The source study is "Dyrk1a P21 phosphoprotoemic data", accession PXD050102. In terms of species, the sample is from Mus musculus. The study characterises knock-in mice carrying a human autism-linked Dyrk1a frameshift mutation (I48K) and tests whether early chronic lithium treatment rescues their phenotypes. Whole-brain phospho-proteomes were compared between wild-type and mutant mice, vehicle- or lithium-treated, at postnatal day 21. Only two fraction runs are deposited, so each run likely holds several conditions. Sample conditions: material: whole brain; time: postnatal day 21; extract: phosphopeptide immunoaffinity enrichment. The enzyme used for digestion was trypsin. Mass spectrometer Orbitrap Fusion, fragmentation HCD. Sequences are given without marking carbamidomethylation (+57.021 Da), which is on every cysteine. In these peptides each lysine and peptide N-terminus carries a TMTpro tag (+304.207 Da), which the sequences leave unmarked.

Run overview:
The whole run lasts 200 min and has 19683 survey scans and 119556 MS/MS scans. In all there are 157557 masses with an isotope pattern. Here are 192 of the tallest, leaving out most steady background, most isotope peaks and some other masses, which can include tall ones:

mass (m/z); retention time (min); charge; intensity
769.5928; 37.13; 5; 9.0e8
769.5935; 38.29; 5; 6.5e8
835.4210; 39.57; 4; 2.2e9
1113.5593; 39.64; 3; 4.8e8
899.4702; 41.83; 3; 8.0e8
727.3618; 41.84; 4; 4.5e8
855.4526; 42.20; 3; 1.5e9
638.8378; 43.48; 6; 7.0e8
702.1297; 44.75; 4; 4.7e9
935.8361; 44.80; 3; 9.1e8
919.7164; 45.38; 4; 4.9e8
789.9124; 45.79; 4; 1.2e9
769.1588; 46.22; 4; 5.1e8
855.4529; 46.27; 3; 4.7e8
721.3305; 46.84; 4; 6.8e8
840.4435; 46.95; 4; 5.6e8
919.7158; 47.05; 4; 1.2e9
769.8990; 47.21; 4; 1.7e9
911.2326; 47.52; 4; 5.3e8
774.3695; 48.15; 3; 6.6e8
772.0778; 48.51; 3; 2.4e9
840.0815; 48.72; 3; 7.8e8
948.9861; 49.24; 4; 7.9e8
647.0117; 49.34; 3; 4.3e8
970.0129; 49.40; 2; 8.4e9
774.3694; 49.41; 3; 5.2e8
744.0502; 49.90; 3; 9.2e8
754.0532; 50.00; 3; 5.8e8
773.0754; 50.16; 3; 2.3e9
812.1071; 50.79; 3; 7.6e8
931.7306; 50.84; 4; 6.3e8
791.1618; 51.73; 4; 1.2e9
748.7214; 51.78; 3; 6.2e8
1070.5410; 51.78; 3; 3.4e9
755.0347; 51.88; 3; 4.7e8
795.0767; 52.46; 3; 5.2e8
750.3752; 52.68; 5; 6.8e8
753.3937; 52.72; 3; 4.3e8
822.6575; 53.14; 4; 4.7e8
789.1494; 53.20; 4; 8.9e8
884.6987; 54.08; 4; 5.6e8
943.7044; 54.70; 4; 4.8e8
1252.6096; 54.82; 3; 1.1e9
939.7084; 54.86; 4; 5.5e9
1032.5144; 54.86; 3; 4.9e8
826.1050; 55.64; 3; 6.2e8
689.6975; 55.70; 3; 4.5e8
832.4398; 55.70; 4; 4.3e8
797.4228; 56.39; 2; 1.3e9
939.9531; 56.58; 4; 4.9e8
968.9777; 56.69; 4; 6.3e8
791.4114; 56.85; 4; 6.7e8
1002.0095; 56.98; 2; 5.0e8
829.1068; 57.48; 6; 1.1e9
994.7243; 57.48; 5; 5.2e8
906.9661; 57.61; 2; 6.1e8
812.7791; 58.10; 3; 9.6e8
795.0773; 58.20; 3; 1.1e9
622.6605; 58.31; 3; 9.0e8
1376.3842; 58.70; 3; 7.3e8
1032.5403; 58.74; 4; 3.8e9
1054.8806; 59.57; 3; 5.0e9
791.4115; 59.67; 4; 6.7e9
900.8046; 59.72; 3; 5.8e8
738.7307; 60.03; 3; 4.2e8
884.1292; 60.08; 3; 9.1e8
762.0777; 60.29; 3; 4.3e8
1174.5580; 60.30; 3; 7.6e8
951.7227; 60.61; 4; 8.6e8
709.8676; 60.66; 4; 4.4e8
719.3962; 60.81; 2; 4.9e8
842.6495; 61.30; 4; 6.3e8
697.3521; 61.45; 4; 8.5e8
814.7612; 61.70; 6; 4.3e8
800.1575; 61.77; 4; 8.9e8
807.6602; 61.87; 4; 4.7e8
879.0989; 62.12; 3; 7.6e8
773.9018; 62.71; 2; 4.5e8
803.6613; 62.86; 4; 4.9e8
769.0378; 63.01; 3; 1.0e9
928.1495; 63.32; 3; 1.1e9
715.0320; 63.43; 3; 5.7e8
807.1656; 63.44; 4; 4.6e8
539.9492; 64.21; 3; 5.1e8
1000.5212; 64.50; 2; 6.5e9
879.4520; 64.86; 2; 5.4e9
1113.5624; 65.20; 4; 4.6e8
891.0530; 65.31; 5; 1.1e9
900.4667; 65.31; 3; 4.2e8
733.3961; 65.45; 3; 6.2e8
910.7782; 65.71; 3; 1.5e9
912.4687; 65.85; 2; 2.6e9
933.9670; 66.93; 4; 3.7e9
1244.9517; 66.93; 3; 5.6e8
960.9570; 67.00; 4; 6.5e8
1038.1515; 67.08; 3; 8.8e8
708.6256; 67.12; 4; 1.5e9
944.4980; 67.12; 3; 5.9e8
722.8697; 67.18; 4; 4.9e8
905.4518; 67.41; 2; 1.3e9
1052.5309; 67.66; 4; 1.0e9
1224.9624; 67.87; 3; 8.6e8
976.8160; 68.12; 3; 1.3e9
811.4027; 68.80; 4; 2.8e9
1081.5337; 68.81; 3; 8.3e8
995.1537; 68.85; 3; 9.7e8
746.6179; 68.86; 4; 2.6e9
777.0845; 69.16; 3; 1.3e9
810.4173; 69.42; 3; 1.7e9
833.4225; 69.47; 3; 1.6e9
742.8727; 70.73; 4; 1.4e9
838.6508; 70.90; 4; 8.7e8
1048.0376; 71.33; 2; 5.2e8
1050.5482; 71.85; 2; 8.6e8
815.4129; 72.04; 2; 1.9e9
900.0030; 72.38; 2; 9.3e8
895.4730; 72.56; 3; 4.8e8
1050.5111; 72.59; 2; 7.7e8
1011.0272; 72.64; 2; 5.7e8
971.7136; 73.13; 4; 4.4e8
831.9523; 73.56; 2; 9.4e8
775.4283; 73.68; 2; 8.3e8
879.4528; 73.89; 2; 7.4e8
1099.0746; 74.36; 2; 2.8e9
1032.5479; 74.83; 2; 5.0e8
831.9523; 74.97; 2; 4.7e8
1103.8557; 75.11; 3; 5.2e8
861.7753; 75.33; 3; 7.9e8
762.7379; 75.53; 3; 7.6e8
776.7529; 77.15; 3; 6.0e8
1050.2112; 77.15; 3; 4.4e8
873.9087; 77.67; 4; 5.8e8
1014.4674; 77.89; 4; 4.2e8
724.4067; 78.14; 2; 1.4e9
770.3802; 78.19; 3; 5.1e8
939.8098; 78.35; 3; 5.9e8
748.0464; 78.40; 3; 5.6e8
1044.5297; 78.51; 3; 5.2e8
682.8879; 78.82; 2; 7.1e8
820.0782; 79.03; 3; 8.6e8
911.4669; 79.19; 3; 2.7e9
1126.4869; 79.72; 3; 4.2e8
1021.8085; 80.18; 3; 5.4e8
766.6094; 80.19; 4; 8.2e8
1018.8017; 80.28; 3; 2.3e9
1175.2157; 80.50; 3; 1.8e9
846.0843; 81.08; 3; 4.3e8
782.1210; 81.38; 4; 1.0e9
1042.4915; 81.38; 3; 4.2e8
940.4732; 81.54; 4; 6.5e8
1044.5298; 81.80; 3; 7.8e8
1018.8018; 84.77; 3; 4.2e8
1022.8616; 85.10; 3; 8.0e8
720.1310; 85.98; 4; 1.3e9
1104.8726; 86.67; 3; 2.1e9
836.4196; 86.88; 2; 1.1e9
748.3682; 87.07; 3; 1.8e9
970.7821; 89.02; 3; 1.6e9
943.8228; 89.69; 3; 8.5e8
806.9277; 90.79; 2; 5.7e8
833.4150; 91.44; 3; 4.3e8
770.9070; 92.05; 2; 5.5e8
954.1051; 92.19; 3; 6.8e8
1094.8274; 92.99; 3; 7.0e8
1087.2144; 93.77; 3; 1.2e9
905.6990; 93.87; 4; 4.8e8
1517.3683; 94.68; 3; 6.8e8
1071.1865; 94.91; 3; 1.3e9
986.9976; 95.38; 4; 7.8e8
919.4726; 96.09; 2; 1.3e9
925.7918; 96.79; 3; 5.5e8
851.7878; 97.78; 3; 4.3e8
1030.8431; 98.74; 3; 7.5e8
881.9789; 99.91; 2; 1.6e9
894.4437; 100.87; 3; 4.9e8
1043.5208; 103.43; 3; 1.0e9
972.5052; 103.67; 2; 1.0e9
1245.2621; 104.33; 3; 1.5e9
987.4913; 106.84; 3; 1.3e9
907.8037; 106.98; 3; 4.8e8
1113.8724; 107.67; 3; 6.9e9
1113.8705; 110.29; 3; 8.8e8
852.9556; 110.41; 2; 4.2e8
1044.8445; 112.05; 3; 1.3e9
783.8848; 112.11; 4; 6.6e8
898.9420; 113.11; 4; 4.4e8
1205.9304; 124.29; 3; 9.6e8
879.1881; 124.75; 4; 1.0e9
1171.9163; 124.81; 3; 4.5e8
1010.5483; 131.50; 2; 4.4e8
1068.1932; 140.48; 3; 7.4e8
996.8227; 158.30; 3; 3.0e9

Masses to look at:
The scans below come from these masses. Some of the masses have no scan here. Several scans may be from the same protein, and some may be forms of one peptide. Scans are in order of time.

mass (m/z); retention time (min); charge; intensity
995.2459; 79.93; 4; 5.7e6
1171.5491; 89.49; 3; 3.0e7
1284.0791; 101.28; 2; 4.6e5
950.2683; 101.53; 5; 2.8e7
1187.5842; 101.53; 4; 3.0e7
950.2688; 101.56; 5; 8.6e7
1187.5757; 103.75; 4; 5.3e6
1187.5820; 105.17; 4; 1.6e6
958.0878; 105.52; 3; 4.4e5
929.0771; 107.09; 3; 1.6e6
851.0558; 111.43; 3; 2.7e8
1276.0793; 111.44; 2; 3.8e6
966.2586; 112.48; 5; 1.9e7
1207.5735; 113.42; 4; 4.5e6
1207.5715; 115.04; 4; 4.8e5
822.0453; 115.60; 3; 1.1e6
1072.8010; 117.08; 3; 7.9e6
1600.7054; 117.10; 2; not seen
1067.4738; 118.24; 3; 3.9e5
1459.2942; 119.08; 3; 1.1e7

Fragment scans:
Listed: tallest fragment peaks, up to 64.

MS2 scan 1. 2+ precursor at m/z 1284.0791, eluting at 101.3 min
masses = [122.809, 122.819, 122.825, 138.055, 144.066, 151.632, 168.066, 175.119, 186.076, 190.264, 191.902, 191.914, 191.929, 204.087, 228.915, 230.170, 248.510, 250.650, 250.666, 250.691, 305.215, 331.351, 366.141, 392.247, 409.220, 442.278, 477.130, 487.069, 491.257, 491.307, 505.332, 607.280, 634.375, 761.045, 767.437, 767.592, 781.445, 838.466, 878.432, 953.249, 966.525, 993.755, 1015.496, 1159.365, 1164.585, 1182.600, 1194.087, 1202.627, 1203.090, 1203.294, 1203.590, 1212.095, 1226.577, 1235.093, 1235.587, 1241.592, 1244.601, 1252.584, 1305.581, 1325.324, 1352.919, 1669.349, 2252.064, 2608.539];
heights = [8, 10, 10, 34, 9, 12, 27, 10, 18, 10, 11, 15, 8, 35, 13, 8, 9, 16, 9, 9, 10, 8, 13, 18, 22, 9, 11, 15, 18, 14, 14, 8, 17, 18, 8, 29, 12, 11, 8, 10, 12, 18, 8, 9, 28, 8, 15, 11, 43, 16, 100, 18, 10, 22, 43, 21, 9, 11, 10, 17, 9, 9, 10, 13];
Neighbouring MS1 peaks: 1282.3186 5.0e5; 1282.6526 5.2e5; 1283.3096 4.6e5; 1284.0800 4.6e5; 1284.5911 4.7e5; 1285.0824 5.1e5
First choice: SIEFGQES(ph)PEHSLAM(ox)DFSR (confidence 0.75) / SIEFGQESPEHS(ph)LAM(ox)DFSR (confidence 0.25)
These differ only in where the modification sits.
Peak labels under the best match: 1235.587 precursor-H3PO4²⁺ iso1, 1164.585 b8-H3PO4, 1235.093 precursor-H3PO4²⁺, 409.220 y3, 1241.592 y11-CH4SO, 392.247 b1, 634.375 b3, 505.332 b2, 966.525 b6, 781.445 b4, 838.466 b5, 175.119 y1, 1305.581 y11, 305.215 whole tag, 1015.496 y9-CH4SO

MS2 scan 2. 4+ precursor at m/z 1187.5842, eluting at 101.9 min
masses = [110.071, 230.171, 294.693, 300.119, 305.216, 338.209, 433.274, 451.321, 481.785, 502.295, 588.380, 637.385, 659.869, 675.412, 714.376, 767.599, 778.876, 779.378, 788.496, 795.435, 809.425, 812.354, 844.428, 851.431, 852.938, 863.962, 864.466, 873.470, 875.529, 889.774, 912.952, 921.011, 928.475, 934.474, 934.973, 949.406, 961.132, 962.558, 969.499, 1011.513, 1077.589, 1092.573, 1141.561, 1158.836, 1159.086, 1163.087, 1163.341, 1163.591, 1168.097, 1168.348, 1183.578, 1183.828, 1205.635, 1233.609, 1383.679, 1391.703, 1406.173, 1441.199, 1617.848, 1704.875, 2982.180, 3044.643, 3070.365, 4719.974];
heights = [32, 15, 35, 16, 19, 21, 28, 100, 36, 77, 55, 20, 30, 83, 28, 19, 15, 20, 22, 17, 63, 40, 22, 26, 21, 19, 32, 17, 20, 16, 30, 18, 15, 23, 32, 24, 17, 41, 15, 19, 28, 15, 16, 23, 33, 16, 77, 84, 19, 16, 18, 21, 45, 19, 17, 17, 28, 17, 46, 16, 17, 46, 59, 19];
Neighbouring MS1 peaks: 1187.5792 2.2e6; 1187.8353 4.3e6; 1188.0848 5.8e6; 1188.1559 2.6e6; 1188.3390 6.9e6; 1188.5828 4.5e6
First choice: QS(ph)PDHPTLGASVLHITENGPTEVDYSPSDIQDSSLSHK (confidence 0.99)
Peak labels: 451.321 y1, 1163.591 precursor-H3PO4⁴⁺ iso2, 675.412 y3, 1163.341 precursor-H3PO4⁴⁺ iso1, 502.295 b2-H3PO4, 809.425 y12²⁺, 588.380 y2, 1617.848 y12, 962.558 y6, 812.354 b4, 481.785 y6²⁺, 294.693 y2²⁺, 864.466 b14-H3PO4²⁺ iso1, 934.973 y14²⁺ iso1, 110.071 Imm-H, 912.952 b14²⁺, 659.869 y9²⁺, 433.274 b1, 714.376 b4-H3PO4, 1077.589 y7, 851.431 b5-H3PO4, 949.406 b5, 934.474 y14²⁺, 844.428 b13²⁺, 788.496 y4, 852.938 y13²⁺, 338.209 y3²⁺, 875.529 y5, 779.378 b12-H2O²⁺ iso1, 1233.609 y20²⁺, 863.962 b14-H3PO4²⁺, 1011.513 b16-NH3²⁺, 305.216 whole tag, 1391.703 b24-H3PO4²⁺, 795.435 b13-H3PO4²⁺, 1141.561 b18²⁺, 1704.875 y13, 300.119 internal-PSD, 1163.087 precursor-H3PO4⁴⁺, 778.876 b12-H2O²⁺, 1092.573 b18-H3PO4²⁺, 969.499 b15²⁺

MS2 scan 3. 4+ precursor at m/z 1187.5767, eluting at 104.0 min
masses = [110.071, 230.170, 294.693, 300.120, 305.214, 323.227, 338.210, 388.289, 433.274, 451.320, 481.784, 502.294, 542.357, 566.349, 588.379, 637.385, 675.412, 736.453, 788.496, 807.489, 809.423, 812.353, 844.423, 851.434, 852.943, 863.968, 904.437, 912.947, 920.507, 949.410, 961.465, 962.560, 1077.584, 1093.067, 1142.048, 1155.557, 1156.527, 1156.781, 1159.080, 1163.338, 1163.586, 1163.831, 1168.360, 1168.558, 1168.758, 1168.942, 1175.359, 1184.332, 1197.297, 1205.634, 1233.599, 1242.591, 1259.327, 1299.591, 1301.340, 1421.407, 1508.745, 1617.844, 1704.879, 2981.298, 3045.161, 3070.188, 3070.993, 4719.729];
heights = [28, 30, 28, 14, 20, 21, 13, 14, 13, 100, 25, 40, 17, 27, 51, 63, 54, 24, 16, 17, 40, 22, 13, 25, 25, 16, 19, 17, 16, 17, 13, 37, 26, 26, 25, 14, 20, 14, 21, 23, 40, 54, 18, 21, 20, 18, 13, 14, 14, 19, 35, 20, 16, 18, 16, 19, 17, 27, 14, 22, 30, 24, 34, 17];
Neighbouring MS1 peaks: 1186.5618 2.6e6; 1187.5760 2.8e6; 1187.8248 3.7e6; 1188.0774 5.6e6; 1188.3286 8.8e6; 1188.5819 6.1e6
Same precursor as scan 2, but 2 min later. Recurring here: that scan's y6, y6²⁺, y7, y12, y12²⁺, y13, y13²⁺ and y20²⁺.
First choice: QS(ph)PDHPTLGASVLHITENGPTEVDYSPSDIQDSSLSHK (confidence 0.90)
Peak labels: 451.320 y1, 675.412 y3, 588.379 y2, 809.423 y12²⁺, 502.294 b2-H3PO4, 962.560 y6, 1233.599 y20²⁺, 294.693 y2²⁺, 110.071 Imm-H, 1617.844 y12, 1077.584 y7, 852.943 y13²⁺, 851.434 b5-H3PO4, 481.784 y6²⁺, 812.353 b4, 305.214 whole tag, 1242.591 b8-H2O, 1205.634 y8, 904.437 b14-NH3²⁺, 912.947 b14²⁺, 949.410 b5, 920.507 b15-H3PO4²⁺, 863.968 b14-H3PO4²⁺, 788.496 y4, 1704.879 y13, 300.120 internal-PSD, 433.274 b1, 338.210 y3²⁺, 844.423 b13²⁺

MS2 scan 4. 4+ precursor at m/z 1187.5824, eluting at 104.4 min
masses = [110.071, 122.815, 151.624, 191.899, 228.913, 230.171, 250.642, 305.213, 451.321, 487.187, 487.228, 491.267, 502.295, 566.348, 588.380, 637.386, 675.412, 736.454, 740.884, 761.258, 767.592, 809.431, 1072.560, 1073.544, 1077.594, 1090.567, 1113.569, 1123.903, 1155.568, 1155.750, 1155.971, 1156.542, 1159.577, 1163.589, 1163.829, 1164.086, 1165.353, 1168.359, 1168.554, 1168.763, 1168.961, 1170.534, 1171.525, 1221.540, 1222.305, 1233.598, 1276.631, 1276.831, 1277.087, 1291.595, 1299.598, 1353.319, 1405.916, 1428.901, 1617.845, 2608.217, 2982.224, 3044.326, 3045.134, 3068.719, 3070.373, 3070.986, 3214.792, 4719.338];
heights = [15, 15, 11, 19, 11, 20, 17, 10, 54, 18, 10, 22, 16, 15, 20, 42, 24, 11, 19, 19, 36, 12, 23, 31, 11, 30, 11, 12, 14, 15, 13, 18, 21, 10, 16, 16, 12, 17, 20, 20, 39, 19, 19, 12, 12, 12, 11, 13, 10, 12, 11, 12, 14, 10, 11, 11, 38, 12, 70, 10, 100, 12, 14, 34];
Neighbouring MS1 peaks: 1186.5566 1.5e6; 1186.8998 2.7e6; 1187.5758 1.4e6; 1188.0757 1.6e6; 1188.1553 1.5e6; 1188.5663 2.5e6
First choice: QS(ph)PDHPTLGASVLHITENGPTEVDYSPSDIQDSSLSHK (confidence 0.40) / QSPDHPTLGASVLHITENGPTEVDYS(ph)PSDIQDSSLSHK (confidence 0.10)
These differ only in where the modification sits.
Peak labels under the best match: 451.321 y1, 675.412 y3, 588.380 y2, 1156.542 y18²⁺, 502.295 b2-H3PO4, 110.071 Imm-H, 1291.595 b33³⁺, 1233.598 y20²⁺, 809.431 y12²⁺, 1299.598 b9-H2O, 1617.845 y12, 1077.594 y7, 305.213 whole tag

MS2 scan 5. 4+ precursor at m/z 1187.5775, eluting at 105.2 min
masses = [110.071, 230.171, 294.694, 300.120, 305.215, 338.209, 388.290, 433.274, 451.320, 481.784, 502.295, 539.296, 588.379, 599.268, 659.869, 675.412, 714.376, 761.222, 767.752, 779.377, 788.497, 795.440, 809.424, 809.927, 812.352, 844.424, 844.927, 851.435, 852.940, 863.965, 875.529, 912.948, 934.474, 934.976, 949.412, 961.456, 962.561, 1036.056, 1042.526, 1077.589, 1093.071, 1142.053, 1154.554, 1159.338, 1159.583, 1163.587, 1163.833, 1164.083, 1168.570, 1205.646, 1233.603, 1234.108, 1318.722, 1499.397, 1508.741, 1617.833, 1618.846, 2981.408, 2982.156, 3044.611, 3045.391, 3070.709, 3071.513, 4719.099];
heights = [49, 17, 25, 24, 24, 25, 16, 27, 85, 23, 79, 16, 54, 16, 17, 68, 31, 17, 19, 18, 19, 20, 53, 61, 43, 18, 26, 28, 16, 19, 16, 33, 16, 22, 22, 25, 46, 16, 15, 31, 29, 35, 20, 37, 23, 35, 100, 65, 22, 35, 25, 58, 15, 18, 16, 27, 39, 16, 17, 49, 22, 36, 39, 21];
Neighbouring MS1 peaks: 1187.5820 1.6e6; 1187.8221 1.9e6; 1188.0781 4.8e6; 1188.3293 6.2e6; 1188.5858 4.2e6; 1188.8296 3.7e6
Same precursor as scan 3. Recurring here: scan 3's y6, y6²⁺, y7, y8, y12, y12²⁺, y13²⁺ and y20²⁺.
First choice: QS(ph)PDHPTLGASVLHITENGPTEVDYSPSDIQDSSLSHK (confidence 0.99)
Peak labels: 451.320 y1, 502.295 b2-H3PO4, 675.412 y3, 809.927 y12²⁺ iso1, 1234.108 y20²⁺ iso1, 588.379 y2, 809.424 y12²⁺, 110.071 Imm-H, 962.561 y6, 812.352 b4, 1618.846 y12 iso1, 1205.646 y8, 912.948 b14²⁺, 714.376 b4-H3PO4, 1077.589 y7, 851.435 b5-H3PO4, 1617.833 y12, 433.274 b1, 844.927 b13²⁺ iso1, 1233.603 y20²⁺, 338.209 y3²⁺, 294.694 y2²⁺, 305.215 whole tag, 300.120 internal-PSD, 481.784 y6²⁺, 934.976 y14²⁺ iso1, 949.412 b5, 795.440 b13-H3PO4²⁺, 863.965 b14-H3PO4²⁺, 788.497 y4, 844.424 b13²⁺, 659.869 y9²⁺, 539.296 y7²⁺, 934.474 y14²⁺, 852.940 y13²⁺, 875.529 y5, 1318.722 y9

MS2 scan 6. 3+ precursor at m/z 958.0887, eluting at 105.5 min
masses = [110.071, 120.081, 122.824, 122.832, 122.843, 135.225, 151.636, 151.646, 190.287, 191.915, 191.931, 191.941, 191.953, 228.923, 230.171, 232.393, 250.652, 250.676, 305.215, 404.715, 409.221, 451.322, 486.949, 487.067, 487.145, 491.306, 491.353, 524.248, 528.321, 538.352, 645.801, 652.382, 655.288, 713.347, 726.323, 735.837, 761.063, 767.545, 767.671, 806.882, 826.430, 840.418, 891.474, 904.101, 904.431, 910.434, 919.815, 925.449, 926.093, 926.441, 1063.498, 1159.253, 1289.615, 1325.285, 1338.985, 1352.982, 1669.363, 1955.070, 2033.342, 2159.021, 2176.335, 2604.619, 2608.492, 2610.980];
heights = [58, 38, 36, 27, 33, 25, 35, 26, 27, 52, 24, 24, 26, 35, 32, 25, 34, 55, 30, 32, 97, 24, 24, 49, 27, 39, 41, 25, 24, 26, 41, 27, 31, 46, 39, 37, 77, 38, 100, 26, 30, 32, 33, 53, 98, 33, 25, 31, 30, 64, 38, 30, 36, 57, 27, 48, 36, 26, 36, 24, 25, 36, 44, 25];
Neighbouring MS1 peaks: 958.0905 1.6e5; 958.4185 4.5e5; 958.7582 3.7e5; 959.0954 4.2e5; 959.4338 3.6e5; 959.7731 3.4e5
First choice: SSM(ox)SIEFGQES(ph)PEHSLAMDFSR (confidence 0.90)
Peak labels: 409.221 y3, 926.441 y8, 110.071 Imm-H, 713.347 b4, 726.323 y6, 120.081 Imm-F, 1063.498 y9, 891.474 b6-CH4SO, 655.288 y5, 305.215 whole tag, 826.430 b5, 524.248 y4

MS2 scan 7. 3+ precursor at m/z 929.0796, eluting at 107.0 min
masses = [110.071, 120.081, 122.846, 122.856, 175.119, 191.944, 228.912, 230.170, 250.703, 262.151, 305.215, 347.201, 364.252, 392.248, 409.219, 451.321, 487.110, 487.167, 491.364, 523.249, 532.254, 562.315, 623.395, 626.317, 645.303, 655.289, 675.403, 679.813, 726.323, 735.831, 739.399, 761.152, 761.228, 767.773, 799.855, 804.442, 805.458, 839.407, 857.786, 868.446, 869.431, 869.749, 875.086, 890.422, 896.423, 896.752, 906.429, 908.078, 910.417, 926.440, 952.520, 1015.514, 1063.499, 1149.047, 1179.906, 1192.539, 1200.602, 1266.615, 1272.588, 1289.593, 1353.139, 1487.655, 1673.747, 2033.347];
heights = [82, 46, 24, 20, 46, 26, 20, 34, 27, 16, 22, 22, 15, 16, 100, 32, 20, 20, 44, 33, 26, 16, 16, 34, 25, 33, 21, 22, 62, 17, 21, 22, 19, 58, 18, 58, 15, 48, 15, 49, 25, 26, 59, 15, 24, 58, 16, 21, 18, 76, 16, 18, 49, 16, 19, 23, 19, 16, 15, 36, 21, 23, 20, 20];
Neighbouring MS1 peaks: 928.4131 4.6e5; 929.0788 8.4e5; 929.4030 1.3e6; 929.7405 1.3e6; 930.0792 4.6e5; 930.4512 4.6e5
Against scan 6, this peptide measures about 87.03 Da lighter. The peaks in common include scan 6's y3, y5, y6, y8 and y9. Moved by the same mass: scan 6's b4 to 626.317 (b3 here), b5 to 739.399 (b4 here).
First choice: SM(ox)SIEFGQES(ph)PEHSLAMDFSR (confidence 0.99)
Peak labels: 409.219 y3, 110.071 Imm-H, 926.440 y8, 726.323 y6, 804.442 b5-CH4SO, 896.752 precursor-H3PO4³⁺ iso1, 868.446 b5, 1063.499 y9, 839.407 y7, 175.119 y1, 120.081 Imm-F, 1289.593 y11, 626.317 b3, 655.289 y5, 523.249 y9-H2O²⁺, 532.254 y9²⁺, 645.303 y11²⁺, 896.423 precursor-H3PO4³⁺, 1487.655 y13-H3PO4, 1192.539 y10, 305.215 whole tag, 679.813 y12-H3PO4²⁺, 675.403 b4-CH4SO, 739.399 b4, 1200.602 b8, 1015.514 b6, 910.417 y16-H3PO4²⁺, 562.315 b3-CH4SO, 262.151 y2, 392.248 b1, 364.252 a1

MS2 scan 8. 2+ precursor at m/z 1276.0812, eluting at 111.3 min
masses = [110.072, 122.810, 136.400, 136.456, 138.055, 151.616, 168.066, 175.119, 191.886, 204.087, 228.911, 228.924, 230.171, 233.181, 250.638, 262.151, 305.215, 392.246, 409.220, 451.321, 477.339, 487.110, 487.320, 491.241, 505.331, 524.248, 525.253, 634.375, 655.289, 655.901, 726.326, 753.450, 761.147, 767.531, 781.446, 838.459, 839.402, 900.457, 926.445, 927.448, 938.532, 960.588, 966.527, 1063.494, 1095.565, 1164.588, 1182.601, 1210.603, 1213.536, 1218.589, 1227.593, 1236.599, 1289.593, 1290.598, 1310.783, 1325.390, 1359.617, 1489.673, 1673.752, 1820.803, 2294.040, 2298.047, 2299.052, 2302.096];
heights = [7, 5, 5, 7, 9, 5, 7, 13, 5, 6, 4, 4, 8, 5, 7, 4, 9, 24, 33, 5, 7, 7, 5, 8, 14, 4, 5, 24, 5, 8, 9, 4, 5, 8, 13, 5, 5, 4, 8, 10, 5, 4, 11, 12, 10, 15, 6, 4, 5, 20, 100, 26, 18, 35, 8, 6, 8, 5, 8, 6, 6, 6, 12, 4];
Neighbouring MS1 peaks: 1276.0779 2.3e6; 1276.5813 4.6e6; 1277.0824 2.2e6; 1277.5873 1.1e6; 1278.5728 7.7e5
Against scan 7, this peptide measures about 234.07 Da lighter. Shared peaks include that scan's y2, y3, y5, y6, y7, y8, y9 and y11. Moved by the same mass: scan 7's b4 to 505.331 (b2 here), b5 to 634.375 (b3 here), b6 to 781.446 (b4 here), b8 to 966.527 (b6 here).
First choice: SIEFGQES(ph)PEHSLAMDFSR (confidence 0.99)
Peak labels: 409.220 y3, 392.246 b1, 634.375 b3, 1289.593 y11, 1164.588 b8-H3PO4, 505.331 b2, 175.119 y1, 781.446 b4, 1063.494 y9, 966.527 b6, 1095.565 b7, 726.326 y6, 305.215 whole tag, 1359.617 b9, 926.445 y8, 477.339 a2, 110.072 Imm-H, 838.459 b5, 839.402 y7, 655.289 y5, 938.532 a6, 487.320 b2-H2O, 524.248 y4, 753.450 a4, 262.151 y2

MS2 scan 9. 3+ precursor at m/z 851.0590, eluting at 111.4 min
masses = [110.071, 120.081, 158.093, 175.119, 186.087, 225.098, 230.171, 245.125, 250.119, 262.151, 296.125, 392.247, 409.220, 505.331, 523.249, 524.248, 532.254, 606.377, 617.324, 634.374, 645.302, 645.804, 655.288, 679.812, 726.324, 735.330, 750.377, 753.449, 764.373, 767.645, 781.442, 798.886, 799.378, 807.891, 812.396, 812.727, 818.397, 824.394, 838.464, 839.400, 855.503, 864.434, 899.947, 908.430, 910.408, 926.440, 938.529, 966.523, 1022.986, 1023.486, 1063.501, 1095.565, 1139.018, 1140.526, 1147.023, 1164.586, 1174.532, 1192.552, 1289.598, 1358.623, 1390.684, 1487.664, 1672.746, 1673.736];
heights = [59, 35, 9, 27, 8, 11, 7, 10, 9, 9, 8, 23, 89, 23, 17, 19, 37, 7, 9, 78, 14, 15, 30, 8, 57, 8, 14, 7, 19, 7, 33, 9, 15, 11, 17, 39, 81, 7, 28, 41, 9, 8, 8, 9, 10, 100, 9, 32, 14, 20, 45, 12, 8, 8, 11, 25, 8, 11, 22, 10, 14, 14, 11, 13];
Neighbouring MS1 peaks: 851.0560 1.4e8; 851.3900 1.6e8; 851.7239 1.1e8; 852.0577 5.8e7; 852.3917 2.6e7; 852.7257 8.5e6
The same neutral mass as scan 8, at another charge and at about the same time. The peaks in common include scan 8's y2, y3, y4, y5, y6, y8, y9 and y11.
First choice: SIEFGQES(ph)PEHSLAMDFSR (confidence 0.99)
Peak labels: 926.440 y8, 409.220 y3, 818.397 precursor-H3PO4³⁺, 634.374 b3, 110.071 Imm-H, 726.324 y6, 1063.501 y9, 532.254 y9²⁺, 120.081 Imm-F, 781.442 b4, 966.523 b6, 655.288 y5, 838.464 b5, 175.119 y1, 1164.586 b8-H3PO4, 505.331 b2, 392.247 b1, 1289.598 y11, 1023.486 b16-H3PO4²⁺ iso1, 524.248 y4, 764.373 b11-H3PO4²⁺, 523.249 y9-H2O²⁺, 645.804 y11²⁺ iso1, 645.302 y11²⁺, 1022.986 b16-H3PO4²⁺, 1390.684 b10-H3PO4, 1487.664 y13-H3PO4, 1673.736 y15-H3PO4 iso1, 1095.565 b7, 1192.552 y10, 807.891 b12-H3PO4²⁺, 1672.746 y15-H3PO4, 225.098 internal-HS, 1358.623 y12-H3PO4, 245.125 y2-NH3, 910.408 y16-H3PO4²⁺, 262.151 y2, 158.093 y1-NH3, 908.430 y8-H2O, 938.529 a6, 679.812 y12-H3PO4²⁺, 899.947 b14-H3PO4²⁺, 1174.532 y10-H2O, 864.434 b13-H3PO4²⁺, 186.087 internal-GQ, 753.449 a4, 606.377 a3

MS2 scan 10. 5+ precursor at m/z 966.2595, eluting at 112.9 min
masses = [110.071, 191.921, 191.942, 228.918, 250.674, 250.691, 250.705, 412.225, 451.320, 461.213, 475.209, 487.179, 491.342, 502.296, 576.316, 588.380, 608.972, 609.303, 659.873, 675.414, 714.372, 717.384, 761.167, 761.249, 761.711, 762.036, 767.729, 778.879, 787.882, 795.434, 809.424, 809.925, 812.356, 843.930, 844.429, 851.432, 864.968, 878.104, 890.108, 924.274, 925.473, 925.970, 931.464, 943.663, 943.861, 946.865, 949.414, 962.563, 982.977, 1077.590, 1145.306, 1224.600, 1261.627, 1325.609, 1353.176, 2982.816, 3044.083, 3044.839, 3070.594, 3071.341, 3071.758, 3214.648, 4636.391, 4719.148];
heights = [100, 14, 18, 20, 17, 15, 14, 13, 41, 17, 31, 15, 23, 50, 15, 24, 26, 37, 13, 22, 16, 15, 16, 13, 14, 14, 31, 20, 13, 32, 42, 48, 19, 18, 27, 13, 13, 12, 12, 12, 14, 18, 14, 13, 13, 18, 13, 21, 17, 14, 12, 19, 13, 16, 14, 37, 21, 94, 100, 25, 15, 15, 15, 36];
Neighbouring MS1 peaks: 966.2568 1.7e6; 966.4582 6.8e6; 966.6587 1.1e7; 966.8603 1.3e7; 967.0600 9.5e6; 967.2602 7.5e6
Relative to scan 2, this peptide measures about 79.95 Da heavier. Shared peaks include that scan's b13²⁺, y1, y2, y3, y6, y7, y9²⁺ and y12²⁺.
First choice: QS(ph)PDHPTLGASVLHITENGPTEVDYS(ph)PSDIQDSSLSHK (confidence 0.85)
Peak labels: 110.071 Imm-H, 502.296 b2-H3PO4, 809.925 y12²⁺ iso1, 809.424 y12²⁺, 451.320 y1, 609.303 b14³⁺ iso1, 795.434 b13-H3PO4²⁺, 475.209 b5²⁺, 844.429 b13²⁺, 608.972 b14³⁺, 588.380 y2, 675.414 y3, 962.563 y6, 778.879 b12-H2O²⁺, 812.356 b4, 1224.600 y20-H3PO4²⁺, 843.930 y13-H3PO4²⁺, 925.970 y14-H3PO4²⁺ iso1, 982.977 y15-H3PO4²⁺, 714.372 b4-H3PO4, 717.384 y10²⁺, 925.473 y14-H3PO4²⁺, 1077.590 y7, 949.414 b5, 787.882 b12²⁺, 659.873 y9²⁺, 851.432 b5-H3PO4

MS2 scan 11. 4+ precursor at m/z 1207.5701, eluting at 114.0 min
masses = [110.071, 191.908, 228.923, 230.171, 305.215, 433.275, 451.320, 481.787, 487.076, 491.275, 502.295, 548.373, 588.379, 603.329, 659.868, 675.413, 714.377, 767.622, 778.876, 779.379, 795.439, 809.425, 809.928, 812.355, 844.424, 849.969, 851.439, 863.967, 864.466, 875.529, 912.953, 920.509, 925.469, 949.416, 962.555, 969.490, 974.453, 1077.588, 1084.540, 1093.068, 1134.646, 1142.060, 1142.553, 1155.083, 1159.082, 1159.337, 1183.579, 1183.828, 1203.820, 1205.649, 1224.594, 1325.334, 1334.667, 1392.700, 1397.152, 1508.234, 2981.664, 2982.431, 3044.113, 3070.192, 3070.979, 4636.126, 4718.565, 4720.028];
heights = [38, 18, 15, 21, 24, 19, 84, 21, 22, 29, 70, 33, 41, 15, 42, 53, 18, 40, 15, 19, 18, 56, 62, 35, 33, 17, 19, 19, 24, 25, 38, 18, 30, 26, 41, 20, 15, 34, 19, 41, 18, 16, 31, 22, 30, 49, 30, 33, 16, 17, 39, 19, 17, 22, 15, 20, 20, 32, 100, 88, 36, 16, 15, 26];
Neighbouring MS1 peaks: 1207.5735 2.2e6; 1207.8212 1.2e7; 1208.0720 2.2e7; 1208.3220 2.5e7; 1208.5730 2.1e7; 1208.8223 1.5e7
Same neutral mass as scan 10, in a different charge state. Recurring here: scan 10's b13²⁺, y1, y2, y3, y6, y7, y9²⁺ and y12²⁺.
First choice: QS(ph)PDHPTLGASVLHITENGPTEVDYS(ph)PSDIQDSSLSHK (confidence 0.98)
Peak labels: 451.320 y1, 502.295 b2-H3PO4, 809.928 y12²⁺ iso1, 809.425 y12²⁺, 675.413 y3, 659.868 y9²⁺, 588.379 y2, 962.555 y6, 1224.594 y20-H3PO4²⁺, 912.953 b14²⁺, 110.071 Imm-H, 812.355 b4, 1077.588 y7, 844.424 b13²⁺, 925.469 y14-H3PO4²⁺, 949.416 b5, 875.529 y5, 864.466 b14-H3PO4²⁺ iso1, 305.215 whole tag, 481.787 y6²⁺, 969.490 b15²⁺, 851.439 b5-H3PO4, 433.275 b1, 863.967 b14-H3PO4²⁺, 1084.540 b17²⁺, 779.379 b12-H2O²⁺ iso1, 714.377 b4-H3PO4, 795.439 b13-H3PO4²⁺, 920.509 b15-H3PO4²⁺, 1205.649 y8, 778.876 b12-H2O²⁺, 603.329 y8²⁺, 974.453 y14²⁺

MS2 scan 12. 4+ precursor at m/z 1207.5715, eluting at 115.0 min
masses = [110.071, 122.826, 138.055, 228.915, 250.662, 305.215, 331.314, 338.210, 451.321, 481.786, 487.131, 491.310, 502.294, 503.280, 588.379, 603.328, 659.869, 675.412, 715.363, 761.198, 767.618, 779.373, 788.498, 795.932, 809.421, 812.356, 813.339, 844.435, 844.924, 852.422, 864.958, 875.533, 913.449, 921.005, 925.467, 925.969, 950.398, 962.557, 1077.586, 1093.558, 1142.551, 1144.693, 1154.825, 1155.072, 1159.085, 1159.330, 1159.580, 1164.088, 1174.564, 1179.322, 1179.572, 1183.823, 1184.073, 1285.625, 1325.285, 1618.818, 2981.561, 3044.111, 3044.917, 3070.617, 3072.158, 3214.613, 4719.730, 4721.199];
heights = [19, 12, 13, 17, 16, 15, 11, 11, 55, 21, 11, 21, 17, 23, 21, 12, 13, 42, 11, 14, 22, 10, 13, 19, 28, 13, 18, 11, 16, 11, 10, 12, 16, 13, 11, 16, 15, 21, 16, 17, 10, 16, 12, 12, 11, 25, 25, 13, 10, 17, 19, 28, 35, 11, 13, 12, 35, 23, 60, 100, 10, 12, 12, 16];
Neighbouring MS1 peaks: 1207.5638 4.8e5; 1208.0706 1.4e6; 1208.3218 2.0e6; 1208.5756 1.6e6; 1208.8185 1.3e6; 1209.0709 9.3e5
First choice: QSPDHPTLGAS(ph)VLHITENGPTEVDYS(ph)PSDIQDSSLSHK (confidence 0.40) / QSPDHPT(ph)LGASVLHITENGPTEVDYS(ph)PSDIQDSSLSHK (confidence 0.25) / QSPDHPTLGASVLHITENGPT(ph)EVDYS(ph)PSDIQDSSLSHK (confidence 0.10) / QSPDHPTLGASVLHIT(ph)ENGPTEVDYS(ph)PSDIQDSSLSHK (confidence 0.05)
These differ only in where the modification sits.
Peak labels under the best match: 451.321 y1, 675.412 y3, 809.421 y12²⁺, 503.280 b2-NH3, 588.379 y2, 962.557 y6, 481.786 y6²⁺, 110.071 Imm-H, 502.294 b2-H2O, 925.969 y14-H3PO4²⁺ iso1, 1077.586 y7, 305.215 whole tag, 659.869 y9²⁺, 788.498 y4, 603.328 y8²⁺, 875.533 y5, 852.422 b5-NH3, 338.210 y3²⁺, 715.363 b4-NH3, 925.467 y14-H3PO4²⁺, 779.373 b12-NH3²⁺

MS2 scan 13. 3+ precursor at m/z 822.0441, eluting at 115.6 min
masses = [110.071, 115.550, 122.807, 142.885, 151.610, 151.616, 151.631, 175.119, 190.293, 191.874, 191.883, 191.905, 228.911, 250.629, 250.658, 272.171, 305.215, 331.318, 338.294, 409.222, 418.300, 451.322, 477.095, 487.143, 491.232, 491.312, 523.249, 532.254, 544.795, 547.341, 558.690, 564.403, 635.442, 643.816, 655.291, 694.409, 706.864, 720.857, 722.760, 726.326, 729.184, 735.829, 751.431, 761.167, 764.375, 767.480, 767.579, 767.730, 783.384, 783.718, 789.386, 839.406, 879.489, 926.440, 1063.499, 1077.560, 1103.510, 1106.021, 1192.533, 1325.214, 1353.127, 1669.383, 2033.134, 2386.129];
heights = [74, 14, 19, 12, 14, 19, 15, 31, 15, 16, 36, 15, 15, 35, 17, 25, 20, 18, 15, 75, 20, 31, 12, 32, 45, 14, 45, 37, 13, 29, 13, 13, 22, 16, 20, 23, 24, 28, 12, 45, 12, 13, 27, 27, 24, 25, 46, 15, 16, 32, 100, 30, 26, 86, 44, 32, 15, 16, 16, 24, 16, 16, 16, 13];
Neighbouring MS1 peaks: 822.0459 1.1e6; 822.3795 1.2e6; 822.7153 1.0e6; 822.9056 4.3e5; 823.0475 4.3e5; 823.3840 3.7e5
Compared with scan 8, the neutral mass is about 87.04 Da lighter. The peaks in common include that scan's y1, y3, y5, y6, y7, y8 and y9. Moved by the same mass: scan 8's b2 to 418.300 (b1 here), b3 to 547.341 (b2 here), b4 to 694.409 (b3 here), b5 to 751.431 (b4 here), b6 to 879.489 (b5 here).
First choice: IEFGQES(ph)PEHSLAMDFSR (confidence 0.99)
Peak labels: 789.386 precursor-H3PO4³⁺, 926.440 y8, 409.222 y3, 110.071 Imm-H, 523.249 y9-H2O²⁺, 726.326 y6, 1063.499 y9, 532.254 y9²⁺, 1077.560 b7-H3PO4, 175.119 y1, 839.406 y7, 547.341 b2, 720.857 b10-H3PO4²⁺, 751.431 b4, 879.489 b5, 764.375 b11-H3PO4²⁺, 694.409 b3, 655.291 y5, 305.215 whole tag, 418.300 b1, 1192.533 y10

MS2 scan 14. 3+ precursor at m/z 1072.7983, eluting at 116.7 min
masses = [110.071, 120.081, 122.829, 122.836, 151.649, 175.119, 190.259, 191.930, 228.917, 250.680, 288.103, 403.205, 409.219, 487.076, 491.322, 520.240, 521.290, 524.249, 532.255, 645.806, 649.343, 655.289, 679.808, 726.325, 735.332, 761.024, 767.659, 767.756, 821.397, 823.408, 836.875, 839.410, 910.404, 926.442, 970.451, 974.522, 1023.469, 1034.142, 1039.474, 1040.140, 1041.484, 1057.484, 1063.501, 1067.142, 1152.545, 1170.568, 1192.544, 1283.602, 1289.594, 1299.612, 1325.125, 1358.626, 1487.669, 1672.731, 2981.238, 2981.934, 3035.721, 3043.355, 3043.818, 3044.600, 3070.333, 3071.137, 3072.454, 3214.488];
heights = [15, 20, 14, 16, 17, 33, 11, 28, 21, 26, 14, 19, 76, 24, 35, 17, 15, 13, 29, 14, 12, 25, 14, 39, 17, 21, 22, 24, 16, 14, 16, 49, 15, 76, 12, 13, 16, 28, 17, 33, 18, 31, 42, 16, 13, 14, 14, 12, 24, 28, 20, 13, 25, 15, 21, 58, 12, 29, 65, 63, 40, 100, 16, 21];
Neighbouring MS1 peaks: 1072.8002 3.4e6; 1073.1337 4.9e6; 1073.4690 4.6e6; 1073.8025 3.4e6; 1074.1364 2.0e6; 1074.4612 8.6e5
Relative to scan 6, the neutral mass is about 344.13 Da heavier. Shared peaks include scan 6's y3, y4, y5, y6, y8 and y9. Shifted by that mass: scan 6's b4 to 1057.484 (b7 here), b5 to 1170.568 (b8 here).
First choice: SEQSSM(ox)SIEFGQES(ph)PEHSLAMDFSR (confidence 0.99)
Peak labels: 926.442 y8, 409.219 y3, 839.410 y7, 1063.501 y9, 726.325 y6, 175.119 y1, 1040.140 precursor-H3PO4³⁺, 1057.484 b7, 532.255 y9²⁺, 1299.612 b9, 655.289 y5, 1487.669 y13-H3PO4, 1289.594 y11, 120.081 Imm-F, 403.205 internal-SLAM, 1039.474 b7-H2O, 821.397 y7-H2O, 836.875 y15-H3PO4²⁺, 521.290 b2, 1672.731 y15-H3PO4, 910.404 y16-H3PO4²⁺, 110.071 Imm-H, 679.808 y12-H3PO4²⁺, 1192.544 y10, 1170.568 b8, 823.408 b5, 1358.626 y12-H3PO4, 524.249 y4, 1152.545 b8-H2O, 649.343 b3, 970.451 b6

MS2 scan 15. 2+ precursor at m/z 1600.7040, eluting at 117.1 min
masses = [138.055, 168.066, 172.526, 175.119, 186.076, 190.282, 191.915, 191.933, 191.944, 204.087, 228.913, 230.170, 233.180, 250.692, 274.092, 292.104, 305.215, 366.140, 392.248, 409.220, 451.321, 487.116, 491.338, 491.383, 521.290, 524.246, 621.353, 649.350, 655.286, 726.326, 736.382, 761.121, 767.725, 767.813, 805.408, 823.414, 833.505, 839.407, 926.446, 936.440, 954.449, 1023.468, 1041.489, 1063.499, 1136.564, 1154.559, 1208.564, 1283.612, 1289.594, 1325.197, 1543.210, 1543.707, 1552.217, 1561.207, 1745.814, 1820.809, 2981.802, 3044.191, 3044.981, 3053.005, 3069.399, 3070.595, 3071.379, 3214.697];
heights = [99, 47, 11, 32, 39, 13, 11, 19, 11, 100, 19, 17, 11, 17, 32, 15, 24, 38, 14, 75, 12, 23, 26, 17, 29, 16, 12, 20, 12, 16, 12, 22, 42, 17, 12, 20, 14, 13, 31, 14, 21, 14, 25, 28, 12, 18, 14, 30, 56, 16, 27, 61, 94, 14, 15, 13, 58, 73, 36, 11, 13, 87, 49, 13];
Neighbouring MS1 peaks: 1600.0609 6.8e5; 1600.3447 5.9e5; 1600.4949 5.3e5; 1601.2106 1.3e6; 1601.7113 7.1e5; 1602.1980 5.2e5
Compared with scan 14, the neutral mass is about 15.98 Da lighter. Shared peaks include that scan's y3, y4, y5, y6, y7, y8, y9 and y11. Moved by the same mass: that scan's b7 to 1041.489, b9 to 1283.612.
First choice: SEQSSMSIEFGQES(ph)PEHSLAMDFSR (confidence 0.99)
Peak labels: 409.220 y3, 1289.594 y11, 175.119 y1, 926.446 y8, 1283.612 b9, 521.290 b2, 1063.499 y9, 1041.489 b7, 305.215 whole tag, 954.449 b6, 823.414 b5, 649.350 b3, 1154.559 b8, 726.326 y6, 524.246 y4, 392.248 b1, 936.440 b6-H2O, 1023.468 b7-H2O, 839.407 y7, 655.286 y5, 736.382 b4, 805.408 b5-H2O, 621.353 a3, 1136.564 b8-H2O

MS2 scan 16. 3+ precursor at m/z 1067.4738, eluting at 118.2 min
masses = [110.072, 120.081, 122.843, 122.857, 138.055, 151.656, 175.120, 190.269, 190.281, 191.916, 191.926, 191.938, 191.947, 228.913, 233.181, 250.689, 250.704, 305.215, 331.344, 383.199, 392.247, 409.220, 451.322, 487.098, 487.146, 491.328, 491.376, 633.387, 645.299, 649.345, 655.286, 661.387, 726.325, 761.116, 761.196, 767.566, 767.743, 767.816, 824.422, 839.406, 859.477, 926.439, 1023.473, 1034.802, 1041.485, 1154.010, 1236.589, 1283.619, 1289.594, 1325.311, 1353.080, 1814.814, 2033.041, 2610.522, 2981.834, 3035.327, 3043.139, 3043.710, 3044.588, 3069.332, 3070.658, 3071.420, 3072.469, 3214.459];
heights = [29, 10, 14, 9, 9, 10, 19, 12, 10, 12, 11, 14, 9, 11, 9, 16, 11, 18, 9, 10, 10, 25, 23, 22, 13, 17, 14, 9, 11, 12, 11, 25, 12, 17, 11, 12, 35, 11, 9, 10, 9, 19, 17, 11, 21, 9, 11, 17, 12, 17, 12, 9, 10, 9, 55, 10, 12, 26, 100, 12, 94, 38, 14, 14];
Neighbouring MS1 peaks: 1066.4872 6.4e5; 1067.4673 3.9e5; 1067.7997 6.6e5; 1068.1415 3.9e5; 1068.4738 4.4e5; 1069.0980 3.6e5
The same neutral mass as scan 15, in a different charge state. Shared peaks include that scan's b9, y1, y3, y5, y6, y7, y8 and y11.
First choice: SEQSSMSIEFGQES(ph)PEHSLAMDFSR (confidence 0.90)
Peak labels: 110.072 Imm-H, 409.220 y3, 1041.485 b7, 175.120 y1, 926.439 y8, 305.215 whole tag, 1023.473 b7-H2O, 1283.619 b9, 1289.594 y11, 726.325 y6, 649.345 b3, 645.299 y11²⁺, 655.286 y5, 1034.802 precursor-H3PO4³⁺, 839.406 y7, 120.081 Imm-F, 392.247 b1

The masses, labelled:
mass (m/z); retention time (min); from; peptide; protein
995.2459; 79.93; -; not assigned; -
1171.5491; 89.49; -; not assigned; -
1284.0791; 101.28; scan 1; SIEFGQES(ph)PEHSLAM(ox)DFSR (site uncertain); Map1b
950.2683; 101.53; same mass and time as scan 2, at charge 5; QS(ph)PDHPTLGASVLHITENGPTEVDYSPSDIQDSSLSHK; Map1b
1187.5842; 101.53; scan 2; QS(ph)PDHPTLGASVLHITENGPTEVDYSPSDIQDSSLSHK; Map1b
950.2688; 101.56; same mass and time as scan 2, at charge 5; QS(ph)PDHPTLGASVLHITENGPTEVDYSPSDIQDSSLSHK; Map1b
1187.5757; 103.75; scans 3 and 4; QS(ph)PDHPTLGASVLHITENGPTEVDYSPSDIQDSSLSHK; Map1b
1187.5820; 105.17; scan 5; QS(ph)PDHPTLGASVLHITENGPTEVDYSPSDIQDSSLSHK; Map1b
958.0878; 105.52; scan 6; SSM(ox)SIEFGQES(ph)PEHSLAMDFSR; Map1b
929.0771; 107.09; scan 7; SM(ox)SIEFGQES(ph)PEHSLAMDFSR; Map1b
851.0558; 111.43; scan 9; SIEFGQES(ph)PEHSLAMDFSR; Map1b
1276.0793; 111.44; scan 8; SIEFGQES(ph)PEHSLAMDFSR; Map1b
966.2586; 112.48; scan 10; QS(ph)PDHPTLGASVLHITENGPTEVDYS(ph)PSDIQDSSLSHK; Map1b
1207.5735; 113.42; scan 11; QS(ph)PDHPTLGASVLHITENGPTEVDYS(ph)PSDIQDSSLSHK; Map1b
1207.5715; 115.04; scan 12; QSPDHPTLGAS(ph)VLHITENGPTEVDYS(ph)PSDIQDSSLSHK (only a guess); Map1b, if the peptide is right
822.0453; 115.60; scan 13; IEFGQES(ph)PEHSLAMDFSR; Map1b
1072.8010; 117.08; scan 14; SEQSSM(ox)SIEFGQES(ph)PEHSLAMDFSR; Map1b
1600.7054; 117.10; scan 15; SEQSSMSIEFGQES(ph)PEHSLAMDFSR; Map1b
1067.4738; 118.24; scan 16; SEQSSMSIEFGQES(ph)PEHSLAMDFSR; Map1b
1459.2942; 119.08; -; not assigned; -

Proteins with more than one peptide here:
- Scans 1, 2, 3, 5, 6, 7, 8, 9, 10, 11, 13, 14, 15 and 16: 6 peptides of Microtubule-associated protein 1B (Map1b, P14873). These scans cover residues 1636-1698 of its 2464 residues. Scans 4 and 12 may belong here too.